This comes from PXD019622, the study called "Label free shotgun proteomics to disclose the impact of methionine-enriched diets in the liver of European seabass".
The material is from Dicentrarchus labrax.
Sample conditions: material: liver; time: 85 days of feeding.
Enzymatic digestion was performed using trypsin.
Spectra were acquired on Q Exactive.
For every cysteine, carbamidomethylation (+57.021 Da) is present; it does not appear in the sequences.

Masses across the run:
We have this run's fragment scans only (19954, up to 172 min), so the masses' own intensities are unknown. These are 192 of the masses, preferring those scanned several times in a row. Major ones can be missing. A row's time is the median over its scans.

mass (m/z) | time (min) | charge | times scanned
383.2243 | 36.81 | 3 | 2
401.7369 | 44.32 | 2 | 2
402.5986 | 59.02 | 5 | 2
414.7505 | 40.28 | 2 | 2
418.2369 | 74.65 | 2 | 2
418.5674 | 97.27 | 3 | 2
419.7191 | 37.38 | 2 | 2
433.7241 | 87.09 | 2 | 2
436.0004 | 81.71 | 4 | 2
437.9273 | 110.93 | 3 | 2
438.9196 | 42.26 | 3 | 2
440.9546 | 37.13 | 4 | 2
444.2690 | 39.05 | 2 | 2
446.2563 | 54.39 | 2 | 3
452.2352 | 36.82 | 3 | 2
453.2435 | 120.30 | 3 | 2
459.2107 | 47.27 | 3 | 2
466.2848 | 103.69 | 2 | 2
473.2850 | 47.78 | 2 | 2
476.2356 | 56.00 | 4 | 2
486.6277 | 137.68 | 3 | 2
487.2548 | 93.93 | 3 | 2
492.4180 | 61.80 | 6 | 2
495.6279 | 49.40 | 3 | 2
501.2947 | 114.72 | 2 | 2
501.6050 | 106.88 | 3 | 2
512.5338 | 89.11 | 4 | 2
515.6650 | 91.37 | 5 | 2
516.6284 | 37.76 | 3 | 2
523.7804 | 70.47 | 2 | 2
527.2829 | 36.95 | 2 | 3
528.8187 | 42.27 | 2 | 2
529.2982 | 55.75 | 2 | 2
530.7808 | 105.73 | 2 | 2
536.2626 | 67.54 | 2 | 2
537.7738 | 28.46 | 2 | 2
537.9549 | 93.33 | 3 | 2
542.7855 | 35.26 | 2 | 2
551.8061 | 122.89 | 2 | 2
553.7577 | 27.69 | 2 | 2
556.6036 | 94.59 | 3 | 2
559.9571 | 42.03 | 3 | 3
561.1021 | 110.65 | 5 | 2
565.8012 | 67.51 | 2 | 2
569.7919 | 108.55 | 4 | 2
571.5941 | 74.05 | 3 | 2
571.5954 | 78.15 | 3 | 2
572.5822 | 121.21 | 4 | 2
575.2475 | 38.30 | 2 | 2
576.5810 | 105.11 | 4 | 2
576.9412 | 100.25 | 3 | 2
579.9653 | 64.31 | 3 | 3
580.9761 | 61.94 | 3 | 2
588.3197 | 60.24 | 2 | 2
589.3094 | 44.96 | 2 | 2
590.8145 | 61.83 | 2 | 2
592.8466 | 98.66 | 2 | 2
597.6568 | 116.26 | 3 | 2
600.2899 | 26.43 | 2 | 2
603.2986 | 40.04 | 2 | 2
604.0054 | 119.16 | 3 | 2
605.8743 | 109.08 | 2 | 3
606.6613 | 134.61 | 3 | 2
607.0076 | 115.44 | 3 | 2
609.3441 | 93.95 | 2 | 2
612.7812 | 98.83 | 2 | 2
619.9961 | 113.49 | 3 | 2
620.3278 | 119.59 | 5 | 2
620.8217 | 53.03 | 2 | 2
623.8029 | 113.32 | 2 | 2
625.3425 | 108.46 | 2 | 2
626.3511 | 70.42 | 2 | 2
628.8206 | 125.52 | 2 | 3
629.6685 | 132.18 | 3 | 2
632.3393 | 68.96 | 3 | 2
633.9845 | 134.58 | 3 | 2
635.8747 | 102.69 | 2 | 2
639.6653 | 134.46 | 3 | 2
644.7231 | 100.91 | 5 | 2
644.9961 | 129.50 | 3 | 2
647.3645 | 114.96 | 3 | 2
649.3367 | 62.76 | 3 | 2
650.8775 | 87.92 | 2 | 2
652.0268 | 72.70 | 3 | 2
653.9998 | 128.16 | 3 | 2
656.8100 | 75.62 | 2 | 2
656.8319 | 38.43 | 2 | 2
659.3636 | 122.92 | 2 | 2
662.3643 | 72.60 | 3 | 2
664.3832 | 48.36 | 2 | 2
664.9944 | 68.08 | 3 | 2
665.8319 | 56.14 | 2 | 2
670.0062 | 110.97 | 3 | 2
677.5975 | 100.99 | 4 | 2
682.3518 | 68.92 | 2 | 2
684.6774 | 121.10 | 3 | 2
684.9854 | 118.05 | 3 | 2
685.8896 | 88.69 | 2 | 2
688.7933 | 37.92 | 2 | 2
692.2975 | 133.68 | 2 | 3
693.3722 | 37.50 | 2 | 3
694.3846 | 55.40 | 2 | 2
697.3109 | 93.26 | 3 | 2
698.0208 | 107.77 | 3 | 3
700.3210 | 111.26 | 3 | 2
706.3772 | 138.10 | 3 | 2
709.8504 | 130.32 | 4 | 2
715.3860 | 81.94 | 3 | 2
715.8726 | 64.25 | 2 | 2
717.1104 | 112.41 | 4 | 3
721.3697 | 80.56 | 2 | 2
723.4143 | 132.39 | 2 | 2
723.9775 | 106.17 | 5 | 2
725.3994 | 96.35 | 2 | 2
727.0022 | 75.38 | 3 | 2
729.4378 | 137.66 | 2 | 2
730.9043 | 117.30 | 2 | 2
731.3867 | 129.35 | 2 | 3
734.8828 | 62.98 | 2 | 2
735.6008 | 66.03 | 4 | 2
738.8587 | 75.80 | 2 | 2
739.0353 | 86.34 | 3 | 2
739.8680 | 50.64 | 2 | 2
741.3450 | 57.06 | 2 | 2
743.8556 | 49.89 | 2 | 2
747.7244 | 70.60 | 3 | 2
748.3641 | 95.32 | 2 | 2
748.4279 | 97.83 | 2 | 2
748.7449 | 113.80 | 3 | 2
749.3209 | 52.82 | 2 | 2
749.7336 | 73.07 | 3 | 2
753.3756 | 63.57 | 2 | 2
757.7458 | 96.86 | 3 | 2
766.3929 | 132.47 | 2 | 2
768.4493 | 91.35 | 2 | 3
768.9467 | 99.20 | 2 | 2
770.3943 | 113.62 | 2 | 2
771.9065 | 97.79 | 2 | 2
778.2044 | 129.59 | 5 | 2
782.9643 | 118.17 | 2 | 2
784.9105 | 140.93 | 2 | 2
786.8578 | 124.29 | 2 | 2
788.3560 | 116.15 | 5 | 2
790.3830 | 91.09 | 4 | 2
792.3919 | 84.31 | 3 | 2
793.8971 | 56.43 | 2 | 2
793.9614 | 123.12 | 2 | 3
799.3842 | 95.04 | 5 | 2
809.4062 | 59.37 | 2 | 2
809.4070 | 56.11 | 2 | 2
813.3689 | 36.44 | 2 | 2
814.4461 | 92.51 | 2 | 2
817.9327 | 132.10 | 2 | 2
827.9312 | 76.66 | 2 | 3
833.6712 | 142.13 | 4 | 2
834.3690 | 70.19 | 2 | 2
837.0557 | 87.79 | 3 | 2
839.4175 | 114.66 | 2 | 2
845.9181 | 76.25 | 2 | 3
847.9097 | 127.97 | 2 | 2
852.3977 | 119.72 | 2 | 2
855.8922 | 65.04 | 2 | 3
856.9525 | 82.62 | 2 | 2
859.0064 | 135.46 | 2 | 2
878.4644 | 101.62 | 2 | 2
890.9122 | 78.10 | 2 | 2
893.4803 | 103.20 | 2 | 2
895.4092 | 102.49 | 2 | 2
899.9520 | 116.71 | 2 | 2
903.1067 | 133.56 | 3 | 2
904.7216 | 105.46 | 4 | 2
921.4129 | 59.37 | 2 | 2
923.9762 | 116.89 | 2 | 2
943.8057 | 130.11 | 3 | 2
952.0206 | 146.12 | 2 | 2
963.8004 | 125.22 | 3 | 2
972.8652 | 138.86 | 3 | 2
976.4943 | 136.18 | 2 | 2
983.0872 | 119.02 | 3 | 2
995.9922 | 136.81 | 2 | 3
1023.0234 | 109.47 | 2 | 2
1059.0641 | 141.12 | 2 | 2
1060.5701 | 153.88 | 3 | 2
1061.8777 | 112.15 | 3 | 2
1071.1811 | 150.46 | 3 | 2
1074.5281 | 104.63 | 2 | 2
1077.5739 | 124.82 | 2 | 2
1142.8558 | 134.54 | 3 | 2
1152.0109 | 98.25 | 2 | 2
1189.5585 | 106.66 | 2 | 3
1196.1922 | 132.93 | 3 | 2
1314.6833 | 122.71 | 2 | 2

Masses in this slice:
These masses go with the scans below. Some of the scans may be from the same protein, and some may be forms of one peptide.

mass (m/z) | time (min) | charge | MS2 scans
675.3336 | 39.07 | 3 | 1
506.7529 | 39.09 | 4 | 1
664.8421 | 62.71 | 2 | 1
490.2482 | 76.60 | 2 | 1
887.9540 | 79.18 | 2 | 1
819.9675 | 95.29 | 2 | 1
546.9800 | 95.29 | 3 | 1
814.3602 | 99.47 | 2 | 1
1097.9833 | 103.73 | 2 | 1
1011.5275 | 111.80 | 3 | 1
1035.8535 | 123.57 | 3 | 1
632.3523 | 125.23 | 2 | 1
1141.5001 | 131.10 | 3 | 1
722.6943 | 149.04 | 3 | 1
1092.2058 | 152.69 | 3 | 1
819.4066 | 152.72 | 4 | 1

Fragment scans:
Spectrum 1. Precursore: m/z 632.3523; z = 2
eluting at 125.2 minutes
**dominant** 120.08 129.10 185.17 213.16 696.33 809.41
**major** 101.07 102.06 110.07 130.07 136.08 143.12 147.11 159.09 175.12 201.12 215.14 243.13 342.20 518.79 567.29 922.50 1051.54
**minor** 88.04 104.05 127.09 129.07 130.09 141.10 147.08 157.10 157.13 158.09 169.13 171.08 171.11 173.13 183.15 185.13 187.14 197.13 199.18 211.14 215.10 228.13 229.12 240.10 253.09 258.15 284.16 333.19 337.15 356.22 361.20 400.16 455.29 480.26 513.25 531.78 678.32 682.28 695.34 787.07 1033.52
Fragment assignments: 102.06 [imm(E)] | 120.08 [imm(F)] | 158.09 [y1-NH3] | 175.12 [y1] | 185.17 [a2] | 213.16 [b2] | 215.14 [int LE-CO] | 243.13 [int LE] | 333.19 [y3] | 342.20 [b3] | 356.22 [int LEL] | 455.29 [b4] | 480.26 [y4] | 567.29 [y5] | 678.32 [y6-H2O] | 696.33 [y6] | 809.41 [y7] | 922.50 [y8] | 1033.52 [y9-H2O] | 1051.54 [y9]
Suggested sequence: VLELLESFASR
Estimated confidence: high
Runners-up: none in contention
Source protein: RILP-like protein 2 (rilp, A0A8P4KMD3)

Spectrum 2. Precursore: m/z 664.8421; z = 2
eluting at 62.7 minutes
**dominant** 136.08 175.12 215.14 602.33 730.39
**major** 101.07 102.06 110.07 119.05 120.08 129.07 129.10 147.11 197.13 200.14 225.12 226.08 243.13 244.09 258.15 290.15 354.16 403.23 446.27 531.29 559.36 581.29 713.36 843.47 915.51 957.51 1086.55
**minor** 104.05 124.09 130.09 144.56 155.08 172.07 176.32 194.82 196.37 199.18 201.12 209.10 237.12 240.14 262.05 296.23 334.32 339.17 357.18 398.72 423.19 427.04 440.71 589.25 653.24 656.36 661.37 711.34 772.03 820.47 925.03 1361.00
Fragment assignments: 101.07 [imm(Q)] | 102.06 [a1] | 175.12 [y1] | 215.14 [a2] | 225.12 [b2-H2O] | 226.08 [int EN-H2O] | 243.13 [b2] | 244.09 [int EN] | 290.15 [y2] | 339.17 [int IEN-H2O] | 354.16 [b3-H2O] | 357.18 [int IEN] | 403.23 [y3] | 531.29 [y4] | 581.29 [b5-H2O] | 602.33 [y5] | 713.36 [y6-NH3] | 730.39 [y6] | 843.47 [y7] | 957.51 [y8] | 1086.55 [y9]
Suggested sequence: EIENLQAQLDR
Estimated confidence: high
Runners-up: none in contention
Source protein: RILP-like protein 2 (rilp, A0A8P4KMD3)

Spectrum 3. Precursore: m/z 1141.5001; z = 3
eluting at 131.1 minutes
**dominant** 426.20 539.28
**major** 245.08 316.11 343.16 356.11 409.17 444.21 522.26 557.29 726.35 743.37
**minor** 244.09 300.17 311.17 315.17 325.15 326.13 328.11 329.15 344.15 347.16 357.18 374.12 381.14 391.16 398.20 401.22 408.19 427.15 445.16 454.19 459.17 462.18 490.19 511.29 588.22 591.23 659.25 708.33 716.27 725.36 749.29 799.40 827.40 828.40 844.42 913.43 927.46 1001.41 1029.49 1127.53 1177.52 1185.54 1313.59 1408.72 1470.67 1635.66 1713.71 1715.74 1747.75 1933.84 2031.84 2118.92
Fragment assignments: 244.09 [int QD] | 245.08 [int ED] | 300.17 [int LW] | 315.17 [a3] | 316.11 [int EGE] | 325.15 [b3-H2O] | 326.13 [b3-NH3] | 329.15 [y3-H2O] | 343.16 [b3] | 344.15 [int DVE] | 347.16 [y3] | 356.11 [int EDE-H2O] | 357.18 [int LQD] | 374.12 [int EDE] | 401.22 [int TLW] | 426.20 [b4-H2O] | 444.21 [b4] | 445.16 [y4-NH3] | 459.17 [int DVED] | 462.18 [y4] | 490.19 [int WTSD] | 539.28 [b5-H2O] | 557.29 [b5] | 591.23 [y5] | 725.36 [b6-H2O] | 726.35 [b6-NH3] | 743.37 [b6] | 844.42 [b7] | 913.43 [b8-H2O] | 1177.52 [b10] | 1470.67 [y13-H2O]
Suggested sequence: DNLTLWTSDMQGEGEEQNKEALQDVEDEAQ
Estimated confidence: fairly high
Runners-up: none in contention
Source protein: 14-3-3 protein epsilon (ywhae1, A0A8P4GQE6)

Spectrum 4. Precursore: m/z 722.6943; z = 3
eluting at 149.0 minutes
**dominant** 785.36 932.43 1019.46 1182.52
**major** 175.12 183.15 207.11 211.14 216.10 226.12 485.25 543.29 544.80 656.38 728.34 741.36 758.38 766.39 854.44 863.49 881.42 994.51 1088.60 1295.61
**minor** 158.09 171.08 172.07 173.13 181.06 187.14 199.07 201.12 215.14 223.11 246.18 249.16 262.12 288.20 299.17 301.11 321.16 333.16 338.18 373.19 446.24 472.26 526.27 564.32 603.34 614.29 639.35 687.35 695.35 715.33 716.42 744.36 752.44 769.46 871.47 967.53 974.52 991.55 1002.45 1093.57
Fragment assignments: 158.09 [y1-NH3] | 172.07 [int GN] | 175.12 [y1] | 183.15 [int PI-CO] | 199.07 [b2-NH3] | 211.14 [int PI] | 216.10 [b2] | 262.12 [int FN] | 299.17 [int NAL] | 301.11 [int GNE] | 321.16 [y2-NH3] | 333.16 [int FNA] | 338.18 [y2] | 446.24 [int IFNA] | 472.26 [int NPIF] | 485.25 [y3] | 543.29 [int PIFNA] | 614.29 [y4] | 656.38 [int PIFNAL] | 687.35 [b6] | 728.34 [y5] | 741.36 [b7-NH3] | 758.38 [b7] | 785.36 [y6] | 854.44 [b8-NH3] | 871.47 [b8] | 932.43 [y7] | 967.53 [b9-NH3] | 1019.46 [y8] | 1182.52 [y9] | 1295.61 [y10]
Suggested sequence: TNPIFNALLYSFGNEFYR
Estimated confidence: high
Runners-up: none in contention
Source protein: RPE-retinal G protein-coupled receptor (A0A8C4I909)

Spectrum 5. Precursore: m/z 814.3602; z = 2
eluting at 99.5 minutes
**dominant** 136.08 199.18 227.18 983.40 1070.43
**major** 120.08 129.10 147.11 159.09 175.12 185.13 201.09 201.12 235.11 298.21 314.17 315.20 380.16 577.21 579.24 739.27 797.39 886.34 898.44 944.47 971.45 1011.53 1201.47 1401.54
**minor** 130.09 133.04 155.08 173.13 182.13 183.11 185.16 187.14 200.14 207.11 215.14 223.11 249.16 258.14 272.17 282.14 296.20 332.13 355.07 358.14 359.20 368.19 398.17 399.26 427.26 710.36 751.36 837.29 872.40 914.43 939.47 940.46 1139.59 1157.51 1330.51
Fragment assignments: 120.08 [imm(F)] | 129.10 [y1-H2O] | 130.09 [y1-NH3] | 133.04 [imm(C(cam))] | 147.11 [y1] | 185.13 [int LA] | 199.18 [a2] | 201.09 [int AE] | 227.18 [b2] | 258.14 [y2-H2O] | 298.21 [b3] | 314.17 [int LAE] | 332.13 [int AEM] | 399.26 [a4] | 427.26 [b4] | 577.21 [int PFCGD] | 579.24 [y5] | 739.27 [y6] | 886.34 [y7] | 983.40 [y8] | 1070.43 [y9] | 1201.47 [y10] | 1330.51 [y11] | 1401.54 [y12]
Suggested sequence: LLAEMSPFCGDMEK
Estimated confidence: high
Runners-up: none in contention
Source protein: Apoptosis inhibitor 5 (api5, A0A8C4DX18)

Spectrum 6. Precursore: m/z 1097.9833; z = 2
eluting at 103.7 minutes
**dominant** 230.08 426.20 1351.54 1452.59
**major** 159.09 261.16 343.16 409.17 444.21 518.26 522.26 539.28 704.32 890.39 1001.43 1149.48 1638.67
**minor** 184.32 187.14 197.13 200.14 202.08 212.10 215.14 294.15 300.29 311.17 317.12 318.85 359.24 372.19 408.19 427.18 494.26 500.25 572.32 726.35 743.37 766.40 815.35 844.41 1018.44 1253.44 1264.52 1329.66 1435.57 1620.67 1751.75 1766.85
Against scan 3, this peptide measures about 1227.53 Da lighter. The peaks in common include scan 3's b3, b4, b6 and b7.
Fragment assignments: 159.09 [imm(W)] | 187.14 [int LT-CO] | 197.13 [int LT-H2O] | 202.08 [a2] | 215.14 [int LT] | 230.08 [b2] | 261.16 [y2] | 343.16 [b3] | 372.19 [y3-NH3] | 426.20 [b4-H2O] | 427.18 [b4-NH3] | 444.21 [b4] | 500.25 [y4-H2O] | 518.26 [y4] | 539.28 [b5-H2O] | 704.32 [y6] | 743.37 [b6] | 815.35 [y7-H2O] | 844.41 [b7] | 890.39 [y8] | 1001.43 [y9-NH3] | 1018.44 [y9] | 1149.48 [y10] | 1264.52 [y11] | 1351.54 [y12] | 1435.57 [y13-NH3] | 1452.59 [y13] | 1620.67 [y14-H2O] | 1638.67 [y14] | 1751.75 [y15]
Suggested sequence: DNLTLWTSDMQGEGEEQNK
Estimated confidence: high
Runners-up: none in contention
Source protein: 14-3-3 protein epsilon (ywhae1, A0A8P4GQE6)

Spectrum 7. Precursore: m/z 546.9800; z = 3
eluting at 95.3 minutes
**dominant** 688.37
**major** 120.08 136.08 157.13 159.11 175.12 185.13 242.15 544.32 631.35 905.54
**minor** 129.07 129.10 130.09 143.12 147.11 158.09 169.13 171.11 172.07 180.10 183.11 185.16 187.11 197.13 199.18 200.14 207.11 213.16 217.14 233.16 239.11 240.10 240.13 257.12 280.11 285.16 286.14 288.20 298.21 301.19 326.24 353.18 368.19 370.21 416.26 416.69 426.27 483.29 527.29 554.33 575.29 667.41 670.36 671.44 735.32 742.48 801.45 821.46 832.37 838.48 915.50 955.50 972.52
Fragment assignments: 143.12 [int LG-CO] | 157.13 [a2] | 158.09 [y1-NH3] | 171.11 [int LG] | 172.07 [int GN] | 175.12 [y1] | 185.13 [b2] | 242.15 [int IQ] | 257.12 [int QQ] | 285.16 [int LGN] | 288.20 [y2] | 298.21 [b3] | 370.21 [int IQQ] | 416.26 [y3] | 426.27 [b4] | 483.29 [int LIQQ] | 527.29 [y4-NH3] | 544.32 [y4] | 554.33 [b5] | 631.35 [y5] | 667.41 [b6] | 670.36 [y6-H2O] | 688.37 [y6] | 801.45 [y7] | 821.46 [b8-NH3] | 838.48 [b8] | 915.50 [y8] | 955.50 [y9-NH3] | 972.52 [y9]
Suggested sequence: ALIQQLGNLGSQQIR
Estimated confidence: high
Runners-up: none in contention
Source protein: Xanthine dehydrogenase/oxidase (A0A8C4IQP1)

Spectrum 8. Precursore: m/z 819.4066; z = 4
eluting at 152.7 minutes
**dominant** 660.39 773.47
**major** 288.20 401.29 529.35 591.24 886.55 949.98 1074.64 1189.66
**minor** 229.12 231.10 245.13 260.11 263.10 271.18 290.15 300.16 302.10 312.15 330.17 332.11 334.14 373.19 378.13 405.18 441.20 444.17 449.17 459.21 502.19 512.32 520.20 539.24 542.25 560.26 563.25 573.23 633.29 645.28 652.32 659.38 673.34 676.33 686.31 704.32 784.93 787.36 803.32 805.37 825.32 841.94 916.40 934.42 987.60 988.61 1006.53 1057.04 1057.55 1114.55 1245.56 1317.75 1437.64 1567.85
Fragment assignments: 229.12 [int LD] | 231.10 [int TE] | 245.13 [int IM] | 260.11 [int MQ] | 263.10 [int FD] | 271.18 [y2-NH3] | 288.20 [y2] | 290.15 [b3] | 300.16 [int DAI] | 302.10 [int DDA] | 312.15 [int LDT-H2O] | 330.17 [int LDT] | 332.11 [int SED] | 334.14 [int AFD] | 373.19 [int IMQ] | 378.13 [int FDD] | 401.29 [y3] | 405.18 [b4] | 449.17 [int AFDD] | 459.21 [int TELD] | 502.19 [b5-H2O] | 512.32 [y4-NH3] | 520.20 [b5] | 529.35 [y4] | 563.25 [a6] | 573.23 [b6-H2O] | 591.24 [b6] | 659.38 [y11^2+] | 660.39 [y5] | 676.33 [a7] | 686.31 [b7-H2O] | 704.32 [b7] | 773.47 [y6] | 787.36 [b8-H2O] | 805.37 [b8] | 841.94 [y14^2+] | 886.55 [y7] | 916.40 [b9-H2O] | 934.42 [b9] | 949.98 [y16^2+] | 987.60 [y8] | 988.61 [y8 isotope] | 1006.53 [y17^2+] | 1057.04 [y18^2+] | 1057.55 [y18^2+ isotope] | 1074.64 [y9] | 1114.55 [y19^2+] | 1189.66 [y10] | 1245.56 [b12-H2O] | 1317.75 [y11] | 1567.85 [y13]
Suggested sequence: AAFDDAITELDTLSEDSYKDSTLIMQLLR
Estimated confidence: high
Runners-up: none in contention
Source protein: 14-3-3 protein epsilon (ywhae1, A0A8P4GQE6)

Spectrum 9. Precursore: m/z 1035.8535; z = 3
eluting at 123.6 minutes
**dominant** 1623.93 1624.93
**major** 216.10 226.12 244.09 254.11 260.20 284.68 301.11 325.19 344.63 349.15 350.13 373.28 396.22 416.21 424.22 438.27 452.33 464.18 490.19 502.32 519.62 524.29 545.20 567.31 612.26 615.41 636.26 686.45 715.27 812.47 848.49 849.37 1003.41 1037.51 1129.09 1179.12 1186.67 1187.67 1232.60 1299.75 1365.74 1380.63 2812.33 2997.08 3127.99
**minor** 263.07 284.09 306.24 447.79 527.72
Fragment assignments: 244.09 [int EGG] | 260.20 [y2] | 301.11 [int GQD] | 325.19 [int PNI] | 349.15 [b3] | 373.28 [y3] | 396.22 [int APNI] | 438.27 [int PNIL] | 464.18 [b4] | 502.32 [y4] | 567.31 [int PNILE] | 615.41 [y5] | 636.26 [b6] | 686.45 [y6] | 812.47 [y14^2+] | 849.37 [b8] | 1003.41 [b10-H2O] | 1129.09 [y21^2+] | 1186.67 [y10] | 1187.67 [y10 isotope] | 1299.75 [y11] | 1623.93 [y14] | 1624.93 [y14 isotope]
Suggested sequence: YGQDATNVGDEGGFAPNILENKEALELIK
Estimated confidence: fairly high
Runners-up: none in contention
Source protein: phosphopyruvate hydratase (A0A8C4I3K0)

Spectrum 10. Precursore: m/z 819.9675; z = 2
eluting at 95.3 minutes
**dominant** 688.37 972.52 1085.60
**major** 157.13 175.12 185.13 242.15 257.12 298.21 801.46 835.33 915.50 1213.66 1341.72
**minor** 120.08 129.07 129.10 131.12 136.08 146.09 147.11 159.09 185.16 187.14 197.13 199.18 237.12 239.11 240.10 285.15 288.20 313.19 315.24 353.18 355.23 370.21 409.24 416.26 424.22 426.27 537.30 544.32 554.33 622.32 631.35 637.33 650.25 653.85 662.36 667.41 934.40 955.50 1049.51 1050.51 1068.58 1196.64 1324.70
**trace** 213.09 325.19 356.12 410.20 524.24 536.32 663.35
Same neutral mass as scan 7, at another charge and at about the same time. Shared peaks include scan 7's y2, y3, y4, y5, y6, y7, y8 and y9.
Fragment assignments: 157.13 [a2] | 175.12 [y1] | 185.13 [b2] | 242.15 [int IQ] | 257.12 [int QQ] | 285.15 [int LGN] | 288.20 [y2] | 298.21 [b3] | 355.23 [int LIQ] | 370.21 [int IQQ] | 409.24 [b4-NH3] | 416.26 [y3] | 426.27 [b4] | 536.32 [b5-H2O] | 537.30 [b5-NH3] | 544.32 [y4] | 554.33 [b5] | 631.35 [y5] | 662.36 [y12-H2O^2+] | 667.41 [b6] | 688.37 [y6] | 801.46 [y7] | 915.50 [y8] | 955.50 [y9-NH3] | 972.52 [y9] | 1068.58 [y10-NH3] | 1085.60 [y10] | 1196.64 [y11-NH3] | 1213.66 [y11] | 1324.70 [y12-NH3] | 1341.72 [y12]
Suggested sequence: ALIQQLGNLGSQQIR
Estimated confidence: high
Runners-up: none in contention
Source protein: Xanthine dehydrogenase/oxidase (A0A8C4IQP1)

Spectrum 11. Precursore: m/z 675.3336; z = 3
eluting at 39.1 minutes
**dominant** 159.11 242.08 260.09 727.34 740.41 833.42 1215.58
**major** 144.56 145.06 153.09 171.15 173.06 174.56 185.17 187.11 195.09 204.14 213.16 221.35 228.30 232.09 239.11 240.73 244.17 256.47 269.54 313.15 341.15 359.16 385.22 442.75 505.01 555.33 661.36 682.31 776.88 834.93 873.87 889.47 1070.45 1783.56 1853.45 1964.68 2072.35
Fragment assignments: 145.06 [a2] | 159.11 [int SV-CO] | 173.06 [b2] | 185.17 [int VL-CO] | 187.11 [int SV] | 195.09 [int HG] | 213.16 [int VL] | 232.09 [a3] | 239.11 [int TH] | 242.08 [b3-H2O] | 260.09 [b3] | 341.15 [b4-H2O] | 359.16 [b4] | 385.22 [y3] | 555.33 [y5] | 727.34 [y14^2+] | 740.41 [y7] | 776.88 [y15^2+] | 833.42 [y16^2+] | 1215.58 [y12]
Suggested sequence: DGSVLVTHGGTEMGQGIHTK
Estimated confidence: fairly high
Runners-up: none in contention
Source protein: Xanthine dehydrogenase/oxidase (A0A8C4IQP1)

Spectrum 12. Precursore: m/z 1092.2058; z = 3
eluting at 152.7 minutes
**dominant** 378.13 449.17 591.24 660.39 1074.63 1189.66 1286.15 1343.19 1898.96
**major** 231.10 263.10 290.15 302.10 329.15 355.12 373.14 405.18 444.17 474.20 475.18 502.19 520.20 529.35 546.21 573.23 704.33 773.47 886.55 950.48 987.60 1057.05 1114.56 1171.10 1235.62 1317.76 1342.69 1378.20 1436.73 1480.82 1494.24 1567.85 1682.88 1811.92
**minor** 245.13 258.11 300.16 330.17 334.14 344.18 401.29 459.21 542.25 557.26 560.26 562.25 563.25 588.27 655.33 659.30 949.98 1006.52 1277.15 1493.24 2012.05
Same neutral mass as scan 8, at another charge and at about the same time. Shared peaks include scan 8's y9, y10, y11, y13, y16^2+, y17^2+, y18^2+ and y19^2+.
Fragment assignments: 231.10 [int TE] | 263.10 [int FD] | 290.15 [b3] | 300.16 [int DAI] | 302.10 [int DDA] | 330.17 [int LDT] | 334.14 [int AFD] | 344.18 [int ITE] | 378.13 [int FDD] | 401.29 [y3] | 405.18 [b4] | 449.17 [int AFDD] | 459.21 [int TELD] | 502.19 [b5-H2O] | 520.20 [b5] | 529.35 [y4] | 563.25 [a6] | 573.23 [b6-H2O] | 591.24 [b6] | 660.39 [y5] | 704.33 [b7] | 773.47 [y6] | 886.55 [y7] | 949.98 [y16^2+] | 950.48 [y16^2+ isotope] | 987.60 [y8] | 1006.52 [y17^2+] | 1057.05 [y18^2+] | 1074.63 [y9] | 1114.56 [y19^2+] | 1171.10 [y20^2+] | 1189.66 [y10] | 1235.62 [y21^2+] | 1277.15 [y22-H2O^2+] | 1286.15 [y22^2+] | 1317.76 [y11] | 1342.69 [y23^2+] | 1343.19 [y23^2+ isotope] | 1378.20 [y24^2+] | 1480.82 [y12] | 1493.24 [y26^2+] | 1567.85 [y13] | 1682.88 [y14] | 1811.92 [y15] | 1898.96 [y16] | 2012.05 [y17]
Suggested sequence: AAFDDAITELDTLSEDSYKDSTLIMQLLR
Estimated confidence: high
Runners-up: none in contention
Source protein: 14-3-3 protein epsilon (ywhae1, A0A8P4GQE6)

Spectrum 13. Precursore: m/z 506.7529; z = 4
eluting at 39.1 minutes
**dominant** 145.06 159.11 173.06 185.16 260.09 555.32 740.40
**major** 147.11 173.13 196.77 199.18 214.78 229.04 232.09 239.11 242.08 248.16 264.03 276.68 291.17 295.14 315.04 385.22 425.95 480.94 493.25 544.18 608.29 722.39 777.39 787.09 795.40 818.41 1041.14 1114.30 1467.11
Same neutral mass as scan 11, at another charge and at about the same time. Shared peaks include scan 11's b2, b3, y3, y5 and y7.
Fragment assignments: 145.06 [a2] | 147.11 [y1] | 173.06 [b2] | 232.09 [a3] | 239.11 [int TH] | 242.08 [b3-H2O] | 248.16 [y2] | 260.09 [b3] | 385.22 [y3] | 555.32 [y5] | 608.29 [y12^2+] | 722.39 [y7-H2O] | 740.40 [y7]
Suggested sequence: DGSVLVTHGGTEMGQGIHTK
Estimated confidence: fairly high
Runners-up: none in contention
Source protein: Xanthine dehydrogenase/oxidase (A0A8C4IQP1)

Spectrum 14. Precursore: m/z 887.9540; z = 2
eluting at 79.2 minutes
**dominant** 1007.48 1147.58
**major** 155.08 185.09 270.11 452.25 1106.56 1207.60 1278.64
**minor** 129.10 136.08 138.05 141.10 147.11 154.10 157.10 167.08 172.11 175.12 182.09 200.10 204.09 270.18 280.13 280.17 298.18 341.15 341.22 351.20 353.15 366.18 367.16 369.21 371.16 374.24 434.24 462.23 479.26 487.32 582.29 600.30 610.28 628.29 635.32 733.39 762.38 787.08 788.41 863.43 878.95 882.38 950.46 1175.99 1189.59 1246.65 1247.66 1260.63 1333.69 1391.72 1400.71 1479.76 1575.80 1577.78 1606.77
Fragment assignments: 129.10 [y1-H2O] | 147.11 [y1] | 157.10 [int VG] | 167.08 [int PS-H2O] | 172.11 [a2] | 182.09 [b2-H2O] | 185.09 [int PS] | 200.10 [b2] | 280.13 [b3-NH3] | 280.17 [int PSI-H2O] | 298.18 [int PSI] | 341.22 [int LNL] | 366.18 [b4-H2O] | 367.16 [b4-NH3] | 369.21 [int APSI] | 374.24 [y3] | 479.26 [b5-H2O] | 487.32 [y4] | 762.38 [y6] | 788.41 [y15^2+] | 863.43 [y7] | 878.95 [precursor-H2O^2+] | 950.46 [y8] | 1007.48 [y9] | 1106.56 [y10] | 1189.59 [y11-H2O] | 1207.60 [y11] | 1260.63 [y12-H2O] | 1278.64 [y12] | 1391.72 [y13] | 1575.80 [y15]
Suggested sequence: QAPSIATVGSTCDLNLK
Estimated confidence: high
Runners-up: none in contention
Source protein: Filamin C, gamma b (actin binding protein 280) (LOC127374452, A0A8C4HEM5)

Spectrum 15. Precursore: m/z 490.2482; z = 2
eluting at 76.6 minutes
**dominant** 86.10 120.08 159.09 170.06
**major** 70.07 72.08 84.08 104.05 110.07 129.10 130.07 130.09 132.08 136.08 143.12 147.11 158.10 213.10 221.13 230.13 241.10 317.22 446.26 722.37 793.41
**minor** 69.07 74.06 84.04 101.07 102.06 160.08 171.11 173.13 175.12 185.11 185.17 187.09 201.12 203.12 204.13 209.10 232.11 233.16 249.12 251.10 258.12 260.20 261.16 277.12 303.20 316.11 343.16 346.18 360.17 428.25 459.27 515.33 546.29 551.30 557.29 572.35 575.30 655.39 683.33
Fragment assignments: 84.04 [imm(E-H2O)] | 84.08 [imm(K-NH3)] | 86.10 [imm(L/I)] | 102.06 [imm(E)] | 120.08 [imm(F)] | 129.10 [y1-H2O] | 130.09 [y1-NH3] | 147.11 [y1] | 159.09 [imm(W)] | 230.13 [a2] | 258.12 [b2] | 260.20 [y2] | 316.11 [int EEG] | 317.22 [y3] | 428.25 [y4-H2O] | 446.26 [y4] | 557.29 [y5-H2O] | 575.30 [y5] | 722.37 [y6] | 793.41 [y7]
Suggested sequence: WAFEEGIK
Estimated confidence: high
Runners-up: none in contention
Source protein: Pre-mRNA-processing factor 39 (prpf39, A0A8C4D8E8)

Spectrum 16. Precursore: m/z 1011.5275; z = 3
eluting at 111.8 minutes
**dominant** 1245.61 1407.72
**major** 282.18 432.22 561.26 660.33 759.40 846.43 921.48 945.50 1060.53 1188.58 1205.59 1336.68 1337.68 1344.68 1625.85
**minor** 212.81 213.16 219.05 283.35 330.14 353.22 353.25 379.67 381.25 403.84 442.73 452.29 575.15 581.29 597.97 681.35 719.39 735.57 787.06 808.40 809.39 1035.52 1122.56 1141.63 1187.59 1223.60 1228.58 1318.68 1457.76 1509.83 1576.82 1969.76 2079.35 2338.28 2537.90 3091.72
Fragment assignments: 213.16 [int LV] | 282.18 [int IAP] | 353.22 [int IAPA] | 381.25 [int PALV] | 432.22 [y3] | 561.26 [y4] | 660.33 [y5] | 759.40 [y6] | 808.40 [b8] | 846.43 [y7] | 921.48 [b9] | 945.50 [y8] | 1035.52 [b10] | 1060.53 [y9] | 1122.56 [b11] | 1188.58 [y10] | 1205.59 [b12-H2O] | 1223.60 [b12] | 1228.58 [y11-NH3] | 1245.61 [y11] | 1318.68 [b13-H2O] | 1336.68 [b13] | 1337.68 [b13 isotope] | 1344.68 [y12] | 1407.72 [b14] | 1457.76 [y13] | 1625.85 [y15]
Suggested sequence: GVSQAVEHINSTIAPALVGQDVSVVEQER
Estimated confidence: high
Runners-up: none in contention
Source protein: phosphopyruvate hydratase (A0A8C4I3K0)

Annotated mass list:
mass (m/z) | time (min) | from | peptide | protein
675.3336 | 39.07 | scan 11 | DGSVLVTHGGTEMGQGIHTK | Xanthine dehydrogenase/oxidase (A0A8C4IQP1)
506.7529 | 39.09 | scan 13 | DGSVLVTHGGTEMGQGIHTK | Xanthine dehydrogenase/oxidase (A0A8C4IQP1)
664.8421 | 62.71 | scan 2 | EIENLQAQLDR | rilp
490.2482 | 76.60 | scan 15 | WAFEEGIK | prpf39
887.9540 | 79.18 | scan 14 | QAPSIATVGSTCDLNLK | Filamin C, gamma b (actin binding protein 280) (A0A8C4HEM5)
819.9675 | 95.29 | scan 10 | ALIQQLGNLGSQQIR | Xanthine dehydrogenase/oxidase (A0A8C4IQP1)
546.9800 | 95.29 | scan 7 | ALIQQLGNLGSQQIR | Xanthine dehydrogenase/oxidase (A0A8C4IQP1)
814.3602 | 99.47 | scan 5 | LLAEMSPFCGDMEK | api5
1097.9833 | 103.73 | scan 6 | DNLTLWTSDMQGEGEEQNK | ywhae1
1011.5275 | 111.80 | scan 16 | GVSQAVEHINSTIAPALVGQDVSVVEQER | phosphopyruvate hydratase (A0A8C4I3K0)
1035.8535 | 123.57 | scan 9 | YGQDATNVGDEGGFAPNILENKEALELIK | phosphopyruvate hydratase (A0A8C4I3K0)
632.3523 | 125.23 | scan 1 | VLELLESFASR | rilp
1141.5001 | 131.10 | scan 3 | DNLTLWTSDMQGEGEEQNKEALQDVEDEAQ | ywhae1
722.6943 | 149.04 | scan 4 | TNPIFNALLYSFGNEFYR | RPE-retinal G protein-coupled receptor (A0A8C4I909)
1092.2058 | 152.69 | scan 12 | AAFDDAITELDTLSEDSYKDSTLIMQLLR | ywhae1
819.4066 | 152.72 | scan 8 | AAFDDAITELDTLSEDSYKDSTLIMQLLR | ywhae1

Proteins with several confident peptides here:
- Scans 1 and 2: 2 peptides of RILP-like protein 2 (rilp, A0A8P4KMD3). These scans cover residues 60-70 and 240-250 of its 421 residues.
- Scans 3, 6, 8 and 12: 3 peptides of 14-3-3 protein epsilon (ywhae1, A0A8P4GQE6). These scans cover residues 197-255 of its 255 residues.
- Scans 7, 10, 11 and 13: 2 peptides of Xanthine dehydrogenase/oxidase (A0A8C4IQP1). These scans cover residues 335-349 and 1036-1055 of its 1339 residues.
- Scans 9 and 16: 2 peptides of phosphopyruvate hydratase (A0A8C4I3K0). These scans cover residues 117-145 and 256-284 of its 472 residues.